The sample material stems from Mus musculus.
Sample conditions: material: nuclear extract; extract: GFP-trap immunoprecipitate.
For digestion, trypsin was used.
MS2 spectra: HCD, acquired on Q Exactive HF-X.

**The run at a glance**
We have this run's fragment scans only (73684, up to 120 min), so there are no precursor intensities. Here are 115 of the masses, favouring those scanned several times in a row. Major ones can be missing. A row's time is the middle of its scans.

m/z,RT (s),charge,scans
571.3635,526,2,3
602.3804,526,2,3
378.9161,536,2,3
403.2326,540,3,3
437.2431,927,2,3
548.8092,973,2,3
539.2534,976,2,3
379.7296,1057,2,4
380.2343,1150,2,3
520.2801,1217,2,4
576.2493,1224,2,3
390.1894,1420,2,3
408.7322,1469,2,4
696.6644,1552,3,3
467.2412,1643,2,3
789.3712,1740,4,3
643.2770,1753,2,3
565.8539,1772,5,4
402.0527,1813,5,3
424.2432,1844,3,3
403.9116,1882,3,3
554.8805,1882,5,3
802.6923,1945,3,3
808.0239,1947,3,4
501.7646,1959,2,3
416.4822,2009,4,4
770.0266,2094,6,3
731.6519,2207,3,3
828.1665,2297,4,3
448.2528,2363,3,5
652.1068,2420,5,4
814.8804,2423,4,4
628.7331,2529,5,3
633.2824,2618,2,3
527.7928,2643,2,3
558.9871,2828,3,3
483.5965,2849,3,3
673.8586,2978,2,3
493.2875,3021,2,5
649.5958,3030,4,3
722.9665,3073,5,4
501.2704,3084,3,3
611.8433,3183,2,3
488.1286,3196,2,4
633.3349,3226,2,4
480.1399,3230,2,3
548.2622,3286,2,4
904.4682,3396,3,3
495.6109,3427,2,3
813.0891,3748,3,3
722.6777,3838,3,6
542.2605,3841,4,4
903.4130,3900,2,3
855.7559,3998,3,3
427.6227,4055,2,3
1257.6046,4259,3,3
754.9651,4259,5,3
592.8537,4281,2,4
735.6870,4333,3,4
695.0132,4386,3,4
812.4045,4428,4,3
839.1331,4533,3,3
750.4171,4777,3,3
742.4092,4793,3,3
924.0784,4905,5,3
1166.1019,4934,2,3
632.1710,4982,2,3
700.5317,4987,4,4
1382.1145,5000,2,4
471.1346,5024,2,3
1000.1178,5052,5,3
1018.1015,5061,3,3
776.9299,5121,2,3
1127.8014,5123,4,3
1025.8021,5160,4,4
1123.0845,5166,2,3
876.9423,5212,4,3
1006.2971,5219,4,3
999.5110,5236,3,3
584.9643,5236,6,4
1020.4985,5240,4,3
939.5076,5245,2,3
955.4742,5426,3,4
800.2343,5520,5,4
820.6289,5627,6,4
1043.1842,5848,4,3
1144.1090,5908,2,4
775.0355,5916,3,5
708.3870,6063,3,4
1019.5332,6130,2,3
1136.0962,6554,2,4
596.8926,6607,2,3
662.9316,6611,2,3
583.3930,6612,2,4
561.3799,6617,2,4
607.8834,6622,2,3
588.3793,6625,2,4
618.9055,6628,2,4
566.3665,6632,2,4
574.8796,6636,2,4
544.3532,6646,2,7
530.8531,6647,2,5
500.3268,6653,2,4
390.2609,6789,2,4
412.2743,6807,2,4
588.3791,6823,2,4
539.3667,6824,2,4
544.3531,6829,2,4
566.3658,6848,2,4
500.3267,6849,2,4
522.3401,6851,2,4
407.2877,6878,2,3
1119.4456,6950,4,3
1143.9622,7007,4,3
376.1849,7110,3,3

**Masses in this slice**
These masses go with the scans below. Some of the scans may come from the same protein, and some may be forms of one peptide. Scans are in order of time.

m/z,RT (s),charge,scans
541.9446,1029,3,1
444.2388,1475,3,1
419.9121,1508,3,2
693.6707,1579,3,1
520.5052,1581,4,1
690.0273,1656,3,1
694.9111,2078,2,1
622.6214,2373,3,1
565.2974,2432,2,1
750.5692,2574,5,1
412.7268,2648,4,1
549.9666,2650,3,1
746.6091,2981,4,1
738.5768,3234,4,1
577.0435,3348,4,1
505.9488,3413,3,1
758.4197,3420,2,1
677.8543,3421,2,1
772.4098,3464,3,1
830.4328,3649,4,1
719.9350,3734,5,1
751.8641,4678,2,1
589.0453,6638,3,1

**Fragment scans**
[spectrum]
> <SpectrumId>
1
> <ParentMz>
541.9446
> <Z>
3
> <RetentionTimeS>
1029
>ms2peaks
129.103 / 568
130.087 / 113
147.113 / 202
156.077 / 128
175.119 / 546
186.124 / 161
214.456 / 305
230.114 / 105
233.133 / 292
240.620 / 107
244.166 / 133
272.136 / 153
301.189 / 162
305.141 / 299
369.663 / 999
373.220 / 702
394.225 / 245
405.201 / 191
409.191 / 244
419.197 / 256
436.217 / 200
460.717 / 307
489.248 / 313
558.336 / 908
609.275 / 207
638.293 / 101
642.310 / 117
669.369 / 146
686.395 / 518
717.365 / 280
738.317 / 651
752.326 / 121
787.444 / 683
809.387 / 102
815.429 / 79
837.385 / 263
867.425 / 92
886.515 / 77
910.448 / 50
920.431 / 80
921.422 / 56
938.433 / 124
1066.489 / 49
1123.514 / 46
Fragment matches: y1 175.119 | int. GK 186.124 | int. TQ 230.114 | b4 2+ 240.620 | b2 272.136 | b5 2+ 305.141 | b6 2+ 369.663 | y3 373.220 | y7 2+ 394.225 | b3 409.191 | b7 2+ 419.197 | b8-H2O 2+ 460.717 | y5 558.336 | b5 609.275 | y6-NH3 669.369 | y6 686.395 | b6 738.317 | y7 787.444 | a7 809.387 | b7 837.385 | y8 886.515 | b8-H2O 920.431 | b8 938.433 | b9 1066.489 | b10 1123.514
Interpretation: RDHAEEVTQGKPTR
Estimated confidence: 0.99
Runners-up: none close
Source protein: Mediator of DNA damage checkpoint protein 1 (Mdc1, Q5PSV9)

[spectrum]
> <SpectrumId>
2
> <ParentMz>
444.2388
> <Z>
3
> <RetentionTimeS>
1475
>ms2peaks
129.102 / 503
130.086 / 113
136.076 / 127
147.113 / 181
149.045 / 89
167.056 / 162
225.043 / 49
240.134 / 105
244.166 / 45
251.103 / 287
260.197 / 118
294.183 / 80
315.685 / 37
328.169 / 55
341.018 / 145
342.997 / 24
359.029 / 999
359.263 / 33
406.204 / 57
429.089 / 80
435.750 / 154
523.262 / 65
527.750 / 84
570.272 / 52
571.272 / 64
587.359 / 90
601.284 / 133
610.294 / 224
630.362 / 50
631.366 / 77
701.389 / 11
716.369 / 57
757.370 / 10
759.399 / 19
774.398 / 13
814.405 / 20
Fragment matches: y1-H2O 129.102 | y1-NH3 130.086 | y1 147.113 | y2 260.197 | y5 2+ 294.183 | y3 359.263 | b9-NH3 2+ 527.750 | y5 587.359
Interpretation: NDKEKEPMVLK
Estimated confidence: 0.90
Runners-up: none close
Source protein: Lysine-specific demethylase 3A (Kdm3a, Q6PCM1)

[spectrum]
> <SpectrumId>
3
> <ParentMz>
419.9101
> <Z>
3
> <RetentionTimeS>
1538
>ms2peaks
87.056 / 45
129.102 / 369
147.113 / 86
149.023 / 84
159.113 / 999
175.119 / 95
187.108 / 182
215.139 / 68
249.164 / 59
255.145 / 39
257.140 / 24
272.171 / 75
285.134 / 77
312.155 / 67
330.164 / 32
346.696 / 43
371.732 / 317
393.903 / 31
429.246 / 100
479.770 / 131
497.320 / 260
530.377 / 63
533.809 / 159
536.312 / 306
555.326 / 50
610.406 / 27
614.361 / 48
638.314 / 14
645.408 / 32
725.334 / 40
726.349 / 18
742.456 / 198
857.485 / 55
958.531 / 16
Fragment matches: y1-H2O 129.102 | y1 147.113 | a2 159.113 | b2 187.108 | int. LT 215.139 | int. LTD-H2O 312.155 | int. LTD 330.164 | y6 2+ 371.732 | y7 2+ 429.246 | y8 2+ 479.770 | y4 530.377 | y9 2+ 536.312 | y5 645.408 | y6 742.456 | y7 857.485 | y8 958.531
Interpretation: SVLTDPDKVRK
Estimated confidence: 0.99
Runners-up: none close
Source protein: Lysine-specific demethylase 3A (Kdm3a, Q6PCM1)

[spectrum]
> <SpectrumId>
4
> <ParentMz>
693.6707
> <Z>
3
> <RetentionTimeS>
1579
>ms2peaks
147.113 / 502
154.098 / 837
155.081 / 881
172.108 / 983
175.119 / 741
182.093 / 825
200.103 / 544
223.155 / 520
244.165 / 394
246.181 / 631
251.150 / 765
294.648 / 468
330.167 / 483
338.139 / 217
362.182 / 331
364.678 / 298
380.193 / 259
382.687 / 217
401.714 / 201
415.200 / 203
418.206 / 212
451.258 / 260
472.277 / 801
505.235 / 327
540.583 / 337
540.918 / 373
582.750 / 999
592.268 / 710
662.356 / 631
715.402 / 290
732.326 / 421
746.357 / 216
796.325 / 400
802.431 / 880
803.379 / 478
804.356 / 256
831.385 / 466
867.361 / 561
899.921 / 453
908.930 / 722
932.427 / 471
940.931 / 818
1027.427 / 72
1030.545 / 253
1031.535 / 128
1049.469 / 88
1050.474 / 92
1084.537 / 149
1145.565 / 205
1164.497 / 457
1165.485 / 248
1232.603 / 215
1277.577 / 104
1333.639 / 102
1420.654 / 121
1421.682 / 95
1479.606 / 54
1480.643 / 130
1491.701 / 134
Fragment matches: y1 147.113 | a2 223.155 | y2 246.181 | b2 251.150 | b5 2+ 294.648 | b6 2+ 330.167 | b3-H2O 362.182 | b7-H2O 2+ 364.678 | b3 380.193 | y7 2+ 401.714 | b8-H2O 2+ 415.200 | y4 472.277 | b11 2+ 582.750 | y6 715.402 | b7 746.357 | y7 802.431 | y9 1030.545 | b10 1049.469 | b10 iso1 1050.474 | y10 1145.565 | b11 1164.497 | y11 1232.603 | b12 1277.577 | y12 1333.639 | y14 1491.701
Interpretation: HLEHAASTSDDLSDKPEVK
Estimated confidence: 0.99
Runners-up: none close
Source protein: Lysine-specific demethylase 3A (Kdm3a, Q6PCM1)

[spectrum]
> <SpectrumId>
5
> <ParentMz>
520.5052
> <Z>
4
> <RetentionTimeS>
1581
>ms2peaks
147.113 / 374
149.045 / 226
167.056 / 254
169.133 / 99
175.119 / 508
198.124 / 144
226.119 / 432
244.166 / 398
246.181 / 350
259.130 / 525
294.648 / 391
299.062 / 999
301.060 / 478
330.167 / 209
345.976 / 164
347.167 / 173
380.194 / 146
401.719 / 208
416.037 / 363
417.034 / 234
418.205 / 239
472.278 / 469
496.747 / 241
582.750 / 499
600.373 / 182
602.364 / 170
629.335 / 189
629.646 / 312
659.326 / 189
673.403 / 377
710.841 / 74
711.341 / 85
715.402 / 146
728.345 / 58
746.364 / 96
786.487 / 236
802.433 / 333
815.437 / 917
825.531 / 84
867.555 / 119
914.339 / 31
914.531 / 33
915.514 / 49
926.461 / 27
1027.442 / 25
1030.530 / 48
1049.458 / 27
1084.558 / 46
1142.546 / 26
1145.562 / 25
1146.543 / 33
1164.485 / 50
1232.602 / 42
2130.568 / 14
The same neutral mass as scan 4, at another charge and at about the same time. The peaks in common include that scan's y1, y2, y4, y6, y7, y7 2+, y10 and y11.
Fragment matches: y1 147.113 | y2 246.181 | b4 2+ 259.130 | b5 2+ 294.648 | b6 2+ 330.167 | b3 380.194 | y7 2+ 401.719 | y4 472.278 | b11 2+ 582.750 | y5 600.373 | b6 659.326 | y13 2+ 710.841 | y13 2+ iso1 711.341 | y6 715.402 | b7-H2O 728.345 | b7 746.364 | y7 802.433 | y8 915.514 | b10 1049.458 | y10 1145.562 | b11 1164.485 | y11 1232.602
Interpretation: HLEHAASTSDDLSDKPEVK
Estimated confidence: 0.99
Runners-up: none close
Source protein: Lysine-specific demethylase 3A (Kdm3a, Q6PCM1)

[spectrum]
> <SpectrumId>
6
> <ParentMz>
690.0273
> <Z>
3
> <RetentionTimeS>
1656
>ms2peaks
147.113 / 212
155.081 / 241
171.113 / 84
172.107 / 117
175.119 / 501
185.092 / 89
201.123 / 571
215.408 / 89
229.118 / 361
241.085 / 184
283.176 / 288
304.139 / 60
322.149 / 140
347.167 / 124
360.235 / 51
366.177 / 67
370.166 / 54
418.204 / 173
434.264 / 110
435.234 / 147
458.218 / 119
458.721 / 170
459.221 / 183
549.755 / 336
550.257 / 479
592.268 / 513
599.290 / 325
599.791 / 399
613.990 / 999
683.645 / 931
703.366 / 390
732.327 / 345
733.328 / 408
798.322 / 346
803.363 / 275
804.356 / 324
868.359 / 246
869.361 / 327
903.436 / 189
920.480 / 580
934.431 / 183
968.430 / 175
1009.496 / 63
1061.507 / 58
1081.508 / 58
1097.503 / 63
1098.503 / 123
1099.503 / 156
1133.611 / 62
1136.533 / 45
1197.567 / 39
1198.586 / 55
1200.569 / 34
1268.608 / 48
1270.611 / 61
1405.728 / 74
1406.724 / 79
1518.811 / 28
Fragment matches: y1 147.113 | a2 201.123 | b2 229.118 | int. PSH-H2O 304.139 | int. PSH 322.149 | y4 434.264 | int. PSHL 435.234 | b5 550.257 | y17 3+ 613.990 | y13 2+ 703.366 | b17-NH3 2+ 903.436 | y17 2+ 920.480 | y10 1133.611 | y13 1405.728 | y13 iso1 1406.724 | y14 1518.811
Interpretation: VEPSHLGSQSQNLKETSVK
Estimated confidence: 0.90
Runners-up: none close
Source protein: Lysine-specific demethylase 3A (Kdm3a, Q6PCM1)

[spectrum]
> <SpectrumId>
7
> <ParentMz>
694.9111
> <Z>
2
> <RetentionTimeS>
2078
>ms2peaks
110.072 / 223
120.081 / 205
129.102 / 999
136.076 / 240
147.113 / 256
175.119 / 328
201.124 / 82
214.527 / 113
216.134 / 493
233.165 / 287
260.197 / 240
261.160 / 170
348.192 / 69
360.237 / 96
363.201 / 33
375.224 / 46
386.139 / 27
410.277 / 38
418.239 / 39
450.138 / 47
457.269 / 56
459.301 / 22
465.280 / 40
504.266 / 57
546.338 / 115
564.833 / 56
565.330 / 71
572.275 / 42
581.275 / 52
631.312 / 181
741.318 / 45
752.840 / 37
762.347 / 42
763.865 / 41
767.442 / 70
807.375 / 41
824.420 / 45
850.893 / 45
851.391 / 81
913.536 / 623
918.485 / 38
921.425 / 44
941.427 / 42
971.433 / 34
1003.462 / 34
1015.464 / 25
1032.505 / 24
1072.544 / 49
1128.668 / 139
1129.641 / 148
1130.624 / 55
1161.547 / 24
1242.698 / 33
Fragment matches: immonium F 120.081 | y1-H2O 129.102 | y1 147.113 | a2 233.165 | y2 260.197 | b2 261.160 | b3 348.192 | int. FSK 363.201 | y3 375.224 | int. KPAL 410.277 | y8 2+ 457.269 | y4 504.266 | y10 2+ 564.833 | y10 2+ iso1 565.330 | y8 913.536 | y10 1128.668
Interpretation: LFSKPALKEDLK
Estimated confidence: 0.99
Runners-up: none close
Source protein: Lysine-specific demethylase 3A (Kdm3a, Q6PCM1)

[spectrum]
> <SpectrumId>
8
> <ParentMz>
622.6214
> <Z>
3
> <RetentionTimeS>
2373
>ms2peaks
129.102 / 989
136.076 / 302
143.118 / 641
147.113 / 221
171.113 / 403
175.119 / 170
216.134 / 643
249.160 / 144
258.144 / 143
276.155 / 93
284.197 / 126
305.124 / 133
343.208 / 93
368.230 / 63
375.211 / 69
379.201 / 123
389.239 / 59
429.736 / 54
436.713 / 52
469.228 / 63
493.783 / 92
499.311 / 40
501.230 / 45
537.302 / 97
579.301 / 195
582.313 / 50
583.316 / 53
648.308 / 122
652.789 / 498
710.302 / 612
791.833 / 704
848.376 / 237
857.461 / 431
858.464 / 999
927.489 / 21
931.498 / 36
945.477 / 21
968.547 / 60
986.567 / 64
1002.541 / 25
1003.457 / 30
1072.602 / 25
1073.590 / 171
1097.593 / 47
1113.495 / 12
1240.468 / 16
Fragment matches: immonium Y 136.076 | a2 143.118 | b2 171.113 | y1 175.119 | b3 284.197 | y3 343.208 | y6 2+ 379.201 | y7 2+ 436.713 | y4 499.311 | y11 2+ 652.789 | y12 2+ 710.302 | y13 2+ 791.833 | y14 2+ 848.376
Interpretation: GLLYDSSEEDEERPAR
Estimated confidence: 0.99
Runners-up: none close
Source protein: DNA replication licensing factor MCM2 (Mcm2, P97310)

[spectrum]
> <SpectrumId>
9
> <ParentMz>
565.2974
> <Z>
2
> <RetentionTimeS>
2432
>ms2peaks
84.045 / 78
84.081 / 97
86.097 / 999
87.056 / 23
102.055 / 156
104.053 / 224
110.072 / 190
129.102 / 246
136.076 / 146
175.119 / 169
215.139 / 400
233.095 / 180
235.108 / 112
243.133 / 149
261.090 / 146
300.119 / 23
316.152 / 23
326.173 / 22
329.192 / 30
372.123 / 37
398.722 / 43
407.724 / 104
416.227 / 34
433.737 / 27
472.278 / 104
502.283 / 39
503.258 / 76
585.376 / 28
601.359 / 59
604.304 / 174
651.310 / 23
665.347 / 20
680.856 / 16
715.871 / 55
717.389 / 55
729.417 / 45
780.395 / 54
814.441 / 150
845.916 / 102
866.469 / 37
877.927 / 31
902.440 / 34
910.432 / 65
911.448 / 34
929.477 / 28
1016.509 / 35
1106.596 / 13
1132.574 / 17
Fragment matches: immonium L/I 86.097 | y1 175.119 | int. SDP 300.119 | b3 316.152 | int. DPL 326.173 | y3 329.192 | y8-H2O 2+ 398.722 | y8 2+ 407.724 | y4 416.227 | y5 503.258 | y6 604.304 | y7 717.389 | y8 814.441 | y9-H2O 911.448 | y9 929.477 | y10 1016.509
Interpretation: ISDPLTSSPGR
Estimated confidence: 0.99
Runners-up: none close
Source protein: DNA replication licensing factor MCM2 (Mcm2, P97310)

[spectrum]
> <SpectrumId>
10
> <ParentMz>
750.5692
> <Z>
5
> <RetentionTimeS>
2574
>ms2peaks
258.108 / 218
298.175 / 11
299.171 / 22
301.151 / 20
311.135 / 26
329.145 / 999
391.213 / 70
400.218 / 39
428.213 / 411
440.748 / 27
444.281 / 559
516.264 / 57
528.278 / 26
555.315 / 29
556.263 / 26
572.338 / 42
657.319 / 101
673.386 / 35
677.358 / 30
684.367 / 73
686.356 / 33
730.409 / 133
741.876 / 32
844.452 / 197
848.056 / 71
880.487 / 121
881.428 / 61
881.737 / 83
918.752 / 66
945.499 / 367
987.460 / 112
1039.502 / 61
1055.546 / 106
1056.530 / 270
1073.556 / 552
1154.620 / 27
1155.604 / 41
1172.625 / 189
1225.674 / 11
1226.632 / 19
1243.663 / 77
Fragment matches: b7 2+ 391.213 | b8 2+ 440.748 | y9 2+ 516.264 | b6 684.367 | b8 880.487 | y18 2+ 987.460
Interpretation: SIRTPEPVVQTGPEFHPSTSTEQPDTREPSSQAR
Estimated confidence: 0.60
Runners-up: none close
Source protein: Mediator of DNA damage checkpoint protein 1 (Mdc1, Q5PSV9), if the peptide is right

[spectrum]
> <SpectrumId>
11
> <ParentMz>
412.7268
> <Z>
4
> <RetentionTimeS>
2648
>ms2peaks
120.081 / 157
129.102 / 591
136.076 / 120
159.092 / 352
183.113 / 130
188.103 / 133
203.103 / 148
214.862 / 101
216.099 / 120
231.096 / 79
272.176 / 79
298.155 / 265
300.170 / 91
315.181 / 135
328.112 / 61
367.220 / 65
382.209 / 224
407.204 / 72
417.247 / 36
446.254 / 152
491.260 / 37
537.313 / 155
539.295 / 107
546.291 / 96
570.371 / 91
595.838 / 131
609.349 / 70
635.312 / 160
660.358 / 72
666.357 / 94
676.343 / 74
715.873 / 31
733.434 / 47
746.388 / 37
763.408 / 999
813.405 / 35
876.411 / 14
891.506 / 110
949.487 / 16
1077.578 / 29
Fragment matches: immonium F 120.081 | y1-H2O 129.102 | immonium W 159.092 | int. NT-CO 188.103 | int. TE-CO 203.103 | int. NT 216.099 | int. TE 231.096 | int. LW-CO 272.176 | int. LW 300.170 | int. WK 315.181 | y6 2+ 382.209 | y7 2+ 446.254 | y4 537.313 | y8 2+ 539.295 | y9 2+ 595.838 | y10 2+ 660.358 | y5 666.357 | y6-NH3 746.388 | y6 763.408 | y7 891.506 | y8 1077.578
Interpretation: LNTELWKPESFRK
Estimated confidence: 0.99
Runners-up: none close
Source protein: Lysine-specific demethylase 3A (Kdm3a, Q6PCM1)

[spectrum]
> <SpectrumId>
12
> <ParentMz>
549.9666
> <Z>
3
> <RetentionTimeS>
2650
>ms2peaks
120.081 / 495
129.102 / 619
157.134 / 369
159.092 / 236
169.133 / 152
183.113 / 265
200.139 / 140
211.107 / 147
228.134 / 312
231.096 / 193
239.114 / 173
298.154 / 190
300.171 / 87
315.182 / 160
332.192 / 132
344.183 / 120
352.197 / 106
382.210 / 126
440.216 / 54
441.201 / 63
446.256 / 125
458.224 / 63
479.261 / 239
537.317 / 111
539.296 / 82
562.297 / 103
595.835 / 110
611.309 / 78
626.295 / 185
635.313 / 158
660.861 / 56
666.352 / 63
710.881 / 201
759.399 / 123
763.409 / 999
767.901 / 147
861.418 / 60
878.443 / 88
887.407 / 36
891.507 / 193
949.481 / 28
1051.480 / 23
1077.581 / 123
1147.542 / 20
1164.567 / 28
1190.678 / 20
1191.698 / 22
The same neutral mass as scan 11, at another charge and at about the same time. The peaks in common include scan 11's y5, y6, y6 2+, y7, y7 2+, y8, y8 2+ and y9 2+.
Fragment matches: immonium F 120.081 | y1-H2O 129.102 | immonium W 159.092 | a2 200.139 | b2-NH3 211.107 | b2 228.134 | int. TE 231.096 | int. LW 300.171 | int. WK 315.182 | int. TEL 344.183 | y6 2+ 382.210 | b4-H2O 440.216 | b4-NH3 441.201 | y7 2+ 446.256 | b4 458.224 | y4 537.317 | y8 2+ 539.296 | y9 2+ 595.835 | y5 666.352 | y11 2+ 710.881 | y12-NH3 2+ 759.399 | y6 763.409 | y12 2+ 767.901 | y7 891.507 | y8 1077.581 | y9 1190.678
Interpretation: LNTELWKPESFRK
Estimated confidence: 0.99
Runners-up: none close
Source protein: Lysine-specific demethylase 3A (Kdm3a, Q6PCM1)

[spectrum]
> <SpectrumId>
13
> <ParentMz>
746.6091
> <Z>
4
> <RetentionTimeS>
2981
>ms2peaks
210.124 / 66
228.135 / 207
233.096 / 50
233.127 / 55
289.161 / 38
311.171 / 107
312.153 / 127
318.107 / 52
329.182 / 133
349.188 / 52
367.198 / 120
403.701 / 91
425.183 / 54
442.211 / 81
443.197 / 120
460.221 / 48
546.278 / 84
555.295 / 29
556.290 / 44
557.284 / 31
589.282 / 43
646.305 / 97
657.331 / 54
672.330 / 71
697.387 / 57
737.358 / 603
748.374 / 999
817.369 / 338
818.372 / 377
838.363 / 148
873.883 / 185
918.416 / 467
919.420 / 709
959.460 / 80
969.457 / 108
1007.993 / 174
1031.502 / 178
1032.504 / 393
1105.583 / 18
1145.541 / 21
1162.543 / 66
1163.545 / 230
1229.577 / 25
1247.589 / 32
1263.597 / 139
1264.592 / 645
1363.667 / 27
Fragment matches: no ion series assigned
Interpretation: unidentified
Some peaks fit a peptide that may have been co-isolated: QVTMLTGNGGGWNR (2+), giving b2 228.135 | y2 289.161 | b3 329.182 | b4 460.221 | y5 589.282 | y6 646.305 | y8 817.369 | y9 918.416 | b10 959.460 | y10 1031.502 | y11 1162.543 | y12 1263.597

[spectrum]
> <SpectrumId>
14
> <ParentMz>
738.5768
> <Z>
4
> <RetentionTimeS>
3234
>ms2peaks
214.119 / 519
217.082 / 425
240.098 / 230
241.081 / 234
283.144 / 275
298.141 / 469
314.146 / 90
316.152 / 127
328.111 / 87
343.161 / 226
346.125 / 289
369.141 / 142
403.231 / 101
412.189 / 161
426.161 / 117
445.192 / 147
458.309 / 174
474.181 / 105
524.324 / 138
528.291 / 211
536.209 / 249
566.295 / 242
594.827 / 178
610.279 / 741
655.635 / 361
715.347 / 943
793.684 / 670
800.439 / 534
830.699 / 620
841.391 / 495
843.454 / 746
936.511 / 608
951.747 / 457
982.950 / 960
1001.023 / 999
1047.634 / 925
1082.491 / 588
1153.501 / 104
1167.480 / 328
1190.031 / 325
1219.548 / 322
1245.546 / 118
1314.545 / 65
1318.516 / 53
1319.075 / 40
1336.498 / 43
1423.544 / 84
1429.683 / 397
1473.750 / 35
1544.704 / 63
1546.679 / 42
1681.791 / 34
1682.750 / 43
Fragment matches: int. SE 217.082 | b3-H2O 298.141 | int. QGQ 314.146 | b3 316.152 | int. SEE-H2O 328.111 | int. SEE 346.125 | y3 403.231 | b4 445.192 | int. SEEQ 474.181 | int. PADHD 536.209 | y4 566.295 | y9 2+ 610.279 | y16 3+ 655.635 | y11 2+ 715.347 | y20 3+ 793.684 | y13 2+ 841.391 | y16 2+ 982.950 | y8 1082.491 | y20 2+ 1190.031 | y9 1219.548 | y21-NH3 2+ 1245.546 | y11 1429.683 | y12 1544.704
Interpretation: VSEEQGQDNPADHDPIHDQSWYLDR
Estimated confidence: 0.90
Runners-up: none close
Source protein: Lysine-specific demethylase 3A (Kdm3a, Q6PCM1)

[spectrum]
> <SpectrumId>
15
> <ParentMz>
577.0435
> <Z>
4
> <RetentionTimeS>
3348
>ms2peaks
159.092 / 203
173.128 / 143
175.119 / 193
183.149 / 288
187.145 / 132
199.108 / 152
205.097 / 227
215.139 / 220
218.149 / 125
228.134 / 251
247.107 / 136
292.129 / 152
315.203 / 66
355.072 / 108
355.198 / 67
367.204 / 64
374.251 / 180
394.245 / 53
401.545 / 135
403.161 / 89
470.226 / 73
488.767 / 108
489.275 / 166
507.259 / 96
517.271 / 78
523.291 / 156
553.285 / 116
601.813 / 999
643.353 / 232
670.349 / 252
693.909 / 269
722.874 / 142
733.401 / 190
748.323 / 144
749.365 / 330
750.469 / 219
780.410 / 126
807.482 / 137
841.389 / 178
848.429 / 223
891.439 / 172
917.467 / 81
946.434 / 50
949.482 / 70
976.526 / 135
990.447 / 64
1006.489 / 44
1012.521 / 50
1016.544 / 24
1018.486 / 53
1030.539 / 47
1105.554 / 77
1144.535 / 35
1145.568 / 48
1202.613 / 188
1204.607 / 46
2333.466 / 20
Fragment matches: y1 175.119 | b2 205.097 | int. PEK 355.198 | y6 2+ 367.204 | y3 374.251 | y10 3+ 401.545 | int. PEKD 470.226 | y8 2+ 488.767 | y4 489.275 | y9 2+ 553.285 | y10 2+ 601.813 | y12 2+ 722.874 | y6 733.401 | b7 748.323 | y7 848.429 | y8 976.526 | b9 990.447 | y9 1105.554 | y10 1202.613
Interpretation: FGAQQDTIEIPEKDLMDKAR
Estimated confidence: 0.99
Runners-up: none close
Source protein: DNA replication licensing factor MCM2 (Mcm2, P97310)

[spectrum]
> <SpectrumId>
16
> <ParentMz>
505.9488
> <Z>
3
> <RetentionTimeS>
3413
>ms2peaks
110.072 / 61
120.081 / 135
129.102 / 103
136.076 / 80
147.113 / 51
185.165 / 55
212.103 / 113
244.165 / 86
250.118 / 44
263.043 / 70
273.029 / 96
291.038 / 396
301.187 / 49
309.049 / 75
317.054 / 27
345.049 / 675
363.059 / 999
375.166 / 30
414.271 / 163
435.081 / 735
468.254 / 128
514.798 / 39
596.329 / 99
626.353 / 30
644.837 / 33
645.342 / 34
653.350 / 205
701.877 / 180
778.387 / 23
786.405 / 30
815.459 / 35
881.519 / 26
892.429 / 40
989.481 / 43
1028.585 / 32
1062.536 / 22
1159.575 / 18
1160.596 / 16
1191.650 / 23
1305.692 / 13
Fragment matches: immonium F 120.081 | y1-H2O 129.102 | immonium Y 136.076 | y1 147.113 | y2 244.165 | y3 301.187 | int. PNY 375.166 | y4 414.271 | y12 3+ 468.254 | y9 2+ 514.798 | y10 2+ 596.329 | y6 626.353 | y11-NH3 2+ 644.837 | y11-NH3 2+ iso1 645.342 | y11 2+ 653.350 | y12 2+ 701.877 | y8 881.519 | y9 1028.585 | y10 1191.650 | y11 1305.692
Interpretation: LPNYFVRPDLGPK
Estimated confidence: 0.99
Runners-up: none close
Source protein: Lysine-specific demethylase 3A (Kdm3a, Q6PCM1)

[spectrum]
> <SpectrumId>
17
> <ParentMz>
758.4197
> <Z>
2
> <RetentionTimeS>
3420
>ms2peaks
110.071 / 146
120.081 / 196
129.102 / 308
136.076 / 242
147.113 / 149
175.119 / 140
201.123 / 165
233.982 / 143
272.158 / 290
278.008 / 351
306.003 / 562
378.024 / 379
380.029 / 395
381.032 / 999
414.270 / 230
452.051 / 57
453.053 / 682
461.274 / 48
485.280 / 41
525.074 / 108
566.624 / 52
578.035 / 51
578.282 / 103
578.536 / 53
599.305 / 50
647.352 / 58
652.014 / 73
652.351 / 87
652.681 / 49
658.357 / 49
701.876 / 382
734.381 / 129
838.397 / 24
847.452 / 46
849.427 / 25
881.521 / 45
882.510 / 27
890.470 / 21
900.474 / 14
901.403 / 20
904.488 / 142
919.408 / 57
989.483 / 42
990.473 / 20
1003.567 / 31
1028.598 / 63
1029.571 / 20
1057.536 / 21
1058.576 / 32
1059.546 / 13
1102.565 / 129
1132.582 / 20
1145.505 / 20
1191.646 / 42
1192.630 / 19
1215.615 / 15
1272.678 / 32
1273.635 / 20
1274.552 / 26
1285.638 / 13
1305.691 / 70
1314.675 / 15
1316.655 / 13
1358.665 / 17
The same neutral mass as scan 16, in a different charge state and at about the same time. Recurring here: scan 16's y1, y4, y8, y9, y10, y11 and y12 2+.
Fragment matches: immonium F 120.081 | y1-H2O 129.102 | immonium Y 136.076 | y1 147.113 | y4 414.270 | y12 2+ 701.876 | b6 734.381 | y8 881.521 | y9 1028.598 | b9 1102.565 | y10 1191.646 | b11 1272.678 | y11 1305.691
Interpretation: LPNYFVRPDLGPK
Estimated confidence: 0.99
Runners-up: none close
Source protein: Lysine-specific demethylase 3A (Kdm3a, Q6PCM1)

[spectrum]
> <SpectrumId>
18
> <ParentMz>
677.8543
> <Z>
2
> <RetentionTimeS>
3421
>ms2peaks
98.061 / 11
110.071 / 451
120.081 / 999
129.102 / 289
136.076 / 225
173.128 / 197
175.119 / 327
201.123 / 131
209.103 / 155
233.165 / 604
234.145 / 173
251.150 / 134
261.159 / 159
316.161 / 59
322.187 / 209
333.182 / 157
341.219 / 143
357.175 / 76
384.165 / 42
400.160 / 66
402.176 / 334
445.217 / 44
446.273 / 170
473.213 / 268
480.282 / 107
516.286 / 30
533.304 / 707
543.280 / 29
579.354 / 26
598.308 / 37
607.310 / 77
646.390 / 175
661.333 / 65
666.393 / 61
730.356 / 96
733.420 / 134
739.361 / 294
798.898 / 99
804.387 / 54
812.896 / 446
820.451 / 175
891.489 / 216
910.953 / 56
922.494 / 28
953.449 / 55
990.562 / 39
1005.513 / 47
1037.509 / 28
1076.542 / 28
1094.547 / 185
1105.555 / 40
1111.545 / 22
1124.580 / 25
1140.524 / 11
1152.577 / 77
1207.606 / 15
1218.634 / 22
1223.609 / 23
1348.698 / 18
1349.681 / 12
Fragment matches: immonium F 120.081 | y1-H2O 129.102 | a2 233.165 | y2 234.145 | b2 261.159 | y4 480.282 | y5 579.354 | y6 666.393 | y8 922.494 | y9 1037.509 | y10-H2O 1076.542 | y10 1094.547
Interpretation: FLGDQQSVFVSK
Estimated confidence: 0.99
Runners-up: none close
Source protein: Lysine-specific demethylase 3A (Kdm3a, Q6PCM1)
Another precursor seems to contribute: TYHAPAQQLTHTQFPVASSISLASR (4+), giving y1 175.119 | b3 402.176 | y4 446.273 | b4 473.213 | y5 533.304 | y6 646.390 | y7 733.420 | y8 820.451 | y9 891.489 | y10 990.562 | b10 1111.545

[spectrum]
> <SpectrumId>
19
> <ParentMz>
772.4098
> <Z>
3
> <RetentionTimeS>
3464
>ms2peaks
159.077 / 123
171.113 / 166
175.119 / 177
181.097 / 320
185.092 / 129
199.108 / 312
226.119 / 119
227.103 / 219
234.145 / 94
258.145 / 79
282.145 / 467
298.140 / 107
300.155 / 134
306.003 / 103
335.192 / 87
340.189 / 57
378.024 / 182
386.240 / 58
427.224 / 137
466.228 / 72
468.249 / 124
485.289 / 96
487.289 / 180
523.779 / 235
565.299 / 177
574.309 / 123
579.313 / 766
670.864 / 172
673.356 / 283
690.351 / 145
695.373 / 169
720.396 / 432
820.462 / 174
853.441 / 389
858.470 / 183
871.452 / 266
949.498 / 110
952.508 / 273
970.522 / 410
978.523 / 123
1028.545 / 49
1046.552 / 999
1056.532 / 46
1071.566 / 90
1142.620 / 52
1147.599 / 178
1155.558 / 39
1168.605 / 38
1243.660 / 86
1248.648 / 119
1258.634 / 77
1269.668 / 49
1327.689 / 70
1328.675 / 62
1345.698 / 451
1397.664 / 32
Fragment matches: b2 159.077 | int. AV 171.113 | int. TP-H2O 181.097 | int. TP 199.108 | int. QP 226.119 | int. PE 227.103 | y2 234.145 | b3 258.145 | int. PTT-H2O 282.145 | int. PEA 298.140 | int. PTT 300.155 | y3 335.192 | int. PEL 340.189 | b4 386.240 | b9-H2O 2+ 427.224 | int. PELQ 468.249 | b5 487.289 | y9 2+ 523.779 | y10-H2O 2+ 565.299 | y10 2+ 574.309 | y5 579.313 | y12 2+ 673.356 | y6-NH3 690.351 | b7-H2O 695.373 | y7 820.462 | b9-H2O 853.441 | b9 871.452 | y8 949.498 | b10-H2O 952.508 | b10 970.522 | y9-H2O 1028.545 | y9 1046.552 | y10 1147.599 | y11 1248.648 | b13 1269.668 | y12-H2O 1327.689 | y12-NH3 1328.675 | y12 1345.698
Interpretation: SAVKTPEASVPTTPELQPFTSK
Estimated confidence: 0.99
Runners-up: none close
Source protein: Mediator of DNA damage checkpoint protein 1 (Mdc1, Q5PSV9)

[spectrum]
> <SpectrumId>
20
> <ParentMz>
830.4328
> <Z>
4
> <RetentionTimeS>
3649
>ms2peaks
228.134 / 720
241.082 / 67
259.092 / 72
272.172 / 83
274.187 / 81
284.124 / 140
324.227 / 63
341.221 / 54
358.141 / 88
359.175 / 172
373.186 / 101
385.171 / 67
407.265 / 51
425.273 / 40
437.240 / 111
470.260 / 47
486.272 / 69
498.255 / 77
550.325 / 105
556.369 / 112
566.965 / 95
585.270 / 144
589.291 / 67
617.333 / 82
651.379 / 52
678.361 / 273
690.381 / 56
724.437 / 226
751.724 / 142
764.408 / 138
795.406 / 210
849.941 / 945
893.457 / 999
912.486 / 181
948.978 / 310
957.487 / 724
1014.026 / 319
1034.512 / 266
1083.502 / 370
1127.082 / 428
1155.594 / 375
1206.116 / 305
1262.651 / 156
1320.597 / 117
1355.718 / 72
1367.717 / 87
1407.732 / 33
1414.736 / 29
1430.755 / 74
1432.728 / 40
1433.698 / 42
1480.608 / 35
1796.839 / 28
Fragment matches: b2 228.134 | y2 272.172 | int. GPE 284.124 | int. PLL 324.227 | int. MPE 358.141 | b3 359.175 | int. TGPE 385.171 | int. PLLT 425.273 | int. PEPL 437.240 | int. PEPLL 550.325 | y4 556.369 | y15 3+ 566.965 | b5 585.270 | y20 3+ 751.724 | b7 795.406 | y15 2+ 849.941 | y16 2+ 893.457 | y17-NH3 2+ 948.978 | y17 2+ 957.487 | y18 2+ 1014.026 | y20 2+ 1127.082 | y21 2+ 1155.594 | y22 2+ 1206.116 | y23 2+ 1262.651 | y25 2+ 1367.717
Interpretation: VQMPEPLLTGPEIQSPTSTEQSVTPDRKPR
Estimated confidence: 0.90
Runners-up: none close
Source protein: Mediator of DNA damage checkpoint protein 1 (Mdc1, Q5PSV9)

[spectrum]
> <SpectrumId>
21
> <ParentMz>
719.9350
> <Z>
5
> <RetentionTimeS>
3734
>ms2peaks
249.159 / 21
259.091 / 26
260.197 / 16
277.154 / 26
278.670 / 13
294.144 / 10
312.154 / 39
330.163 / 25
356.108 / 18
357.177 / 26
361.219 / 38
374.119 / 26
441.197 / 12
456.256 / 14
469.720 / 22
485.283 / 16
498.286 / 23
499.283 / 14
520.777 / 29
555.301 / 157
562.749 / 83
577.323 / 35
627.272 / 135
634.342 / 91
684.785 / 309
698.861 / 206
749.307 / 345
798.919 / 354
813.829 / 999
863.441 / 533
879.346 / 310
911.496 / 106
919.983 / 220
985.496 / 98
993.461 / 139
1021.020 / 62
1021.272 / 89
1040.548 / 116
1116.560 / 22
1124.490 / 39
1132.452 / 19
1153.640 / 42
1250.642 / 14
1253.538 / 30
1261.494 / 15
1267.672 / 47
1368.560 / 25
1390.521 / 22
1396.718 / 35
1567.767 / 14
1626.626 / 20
Fragment matches: int. EE 259.091 | int. IES-H2O 312.154 | int. IES 330.163 | int. EED-H2O 356.108 | int. IEN 357.177 | y3 361.219 | int. EED 374.119 | y8 2+ 456.256 | b8 2+ 469.720 | y9 2+ 520.777 | y5 555.301 | b10 2+ 562.749 | y10 2+ 577.323 | b11 2+ 627.272 | y11 2+ 634.342 | b12 2+ 684.785 | y12 2+ 698.861 | b13 2+ 749.307 | y14 2+ 798.919 | b14 2+ 813.829 | y15 2+ 863.441 | b15 2+ 879.346 | y8 911.496 | y16 2+ 919.983 | y17 2+ 985.496 | y9 1040.548 | b10 1124.490 | y10 1153.640 | y11-NH3 1250.642 | b11 1253.538 | y11 1267.672 | b12 1368.560 | y12 1396.718
Interpretation: HVERATEDGEEDEEMIESIENLEDLKGHSVR
Estimated confidence: 0.99
Runners-up: none close
Source protein: DNA replication licensing factor MCM2 (Mcm2, P97310)

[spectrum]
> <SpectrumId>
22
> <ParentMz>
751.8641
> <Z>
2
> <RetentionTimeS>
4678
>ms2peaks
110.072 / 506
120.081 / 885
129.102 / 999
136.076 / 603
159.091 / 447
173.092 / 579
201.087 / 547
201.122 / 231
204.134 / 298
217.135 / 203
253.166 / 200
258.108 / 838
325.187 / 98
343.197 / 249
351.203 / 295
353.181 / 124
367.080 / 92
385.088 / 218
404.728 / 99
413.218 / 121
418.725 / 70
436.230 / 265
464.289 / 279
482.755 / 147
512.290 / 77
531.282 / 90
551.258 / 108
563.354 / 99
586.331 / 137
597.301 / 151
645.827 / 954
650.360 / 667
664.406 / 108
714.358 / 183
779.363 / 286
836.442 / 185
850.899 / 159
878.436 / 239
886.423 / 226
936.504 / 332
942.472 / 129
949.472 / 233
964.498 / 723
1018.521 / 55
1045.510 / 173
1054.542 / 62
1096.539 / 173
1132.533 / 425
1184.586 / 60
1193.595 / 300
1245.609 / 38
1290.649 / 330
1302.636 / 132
Fragment matches: immonium F 120.081 | y1-H2O 129.102 | immonium Y 136.076 | a2 173.092 | b2 201.087 | y2 204.134 | b3 258.108 | y3 351.203 | b4-H2O 353.181 | y4 464.289 | y5 563.354 | y6 664.406 | y9 1045.510 | y10 1132.533 | y11 1245.609 | y12 1302.636
Interpretation: AEGLSCDYTVLFGK
Estimated confidence: 0.99
Runners-up: none close
Source protein: DNA oxidative demethylase ALKBH2 (Alkbh2, Q6P6J4)
Another precursor seems to contribute: IRPPADWQPPFAVEVDNFR (3+), giving y3 436.230 | y4 551.258 | b6 650.360 | y6 779.363 | b7 836.442 | y7 878.436 | y8 949.472 | b8 964.498 | y9 1096.539 | y10 1193.595 | y11 1290.649

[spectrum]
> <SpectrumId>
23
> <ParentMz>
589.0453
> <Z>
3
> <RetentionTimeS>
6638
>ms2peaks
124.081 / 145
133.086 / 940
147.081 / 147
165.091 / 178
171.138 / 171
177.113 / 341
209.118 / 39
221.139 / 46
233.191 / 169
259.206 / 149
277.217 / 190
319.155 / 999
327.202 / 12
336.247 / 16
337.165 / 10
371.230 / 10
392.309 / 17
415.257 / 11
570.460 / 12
Fragment matches: no ion series assigned
Interpretation: no peptide assigned

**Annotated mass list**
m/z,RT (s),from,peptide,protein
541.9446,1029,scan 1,RDHAEEVTQGKPTR,Mdc1
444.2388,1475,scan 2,NDKEKEPMVLK,Kdm3a
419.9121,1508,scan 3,SVLTDPDKVRK,Kdm3a
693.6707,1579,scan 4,HLEHAASTSDDLSDKPEVK,Kdm3a
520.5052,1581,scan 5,HLEHAASTSDDLSDKPEVK,Kdm3a
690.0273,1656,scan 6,VEPSHLGSQSQNLKETSVK,Kdm3a
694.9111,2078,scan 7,LFSKPALKEDLK,Kdm3a
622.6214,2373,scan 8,GLLYDSSEEDEERPAR,Mcm2
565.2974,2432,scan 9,ISDPLTSSPGR,Mcm2
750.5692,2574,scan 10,SIRTPEPVVQTGPEFHPSTSTEQPDTREPSSQAR (uncertain),"Mdc1, if the peptide is right"
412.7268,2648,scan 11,LNTELWKPESFRK,Kdm3a
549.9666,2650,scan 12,LNTELWKPESFRK,Kdm3a
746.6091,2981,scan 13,unknown,-
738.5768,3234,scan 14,VSEEQGQDNPADHDPIHDQSWYLDR,Kdm3a
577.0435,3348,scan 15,FGAQQDTIEIPEKDLMDKAR,Mcm2
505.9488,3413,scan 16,LPNYFVRPDLGPK,Kdm3a
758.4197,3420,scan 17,LPNYFVRPDLGPK,Kdm3a
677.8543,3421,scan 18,FLGDQQSVFVSK,Kdm3a
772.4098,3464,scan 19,SAVKTPEASVPTTPELQPFTSK,Mdc1
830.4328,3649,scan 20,VQMPEPLLTGPEIQSPTSTEQSVTPDRKPR,Mdc1
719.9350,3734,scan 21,HVERATEDGEEDEEMIESIENLEDLKGHSVR,Mcm2
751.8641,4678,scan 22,AEGLSCDYTVLFGK,Alkbh2
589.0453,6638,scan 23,unknown,-

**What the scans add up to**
- Scans 1, 19 and 20: 3 peptides of Mediator of DNA damage checkpoint protein 1 (Mdc1, Q5PSV9). These scans cover residues 1090-1119, 1286-1307 and 1486-1499 of its 1707 residues. Scan 10 may belong here too.
- Scans 2, 3, 4, 5, 6, 7, 11, 12, 14, 16, 17 and 18: 9 peptides of Lysine-specific demethylase 3A (Kdm3a, Q6PCM1). These scans cover residues 133-144, 440-458, 472-490, 512-522, 760-771, 985-997, 1036-1046, 1089-1101 and 1194-1218 of its 1323 residues.
- Scans 8, 9, 15 and 21: 4 peptides of DNA replication licensing factor MCM2 (Mcm2, P97310). These scans cover residues 20-30, 134-149, 153-183 and 851-870 of its 904 residues.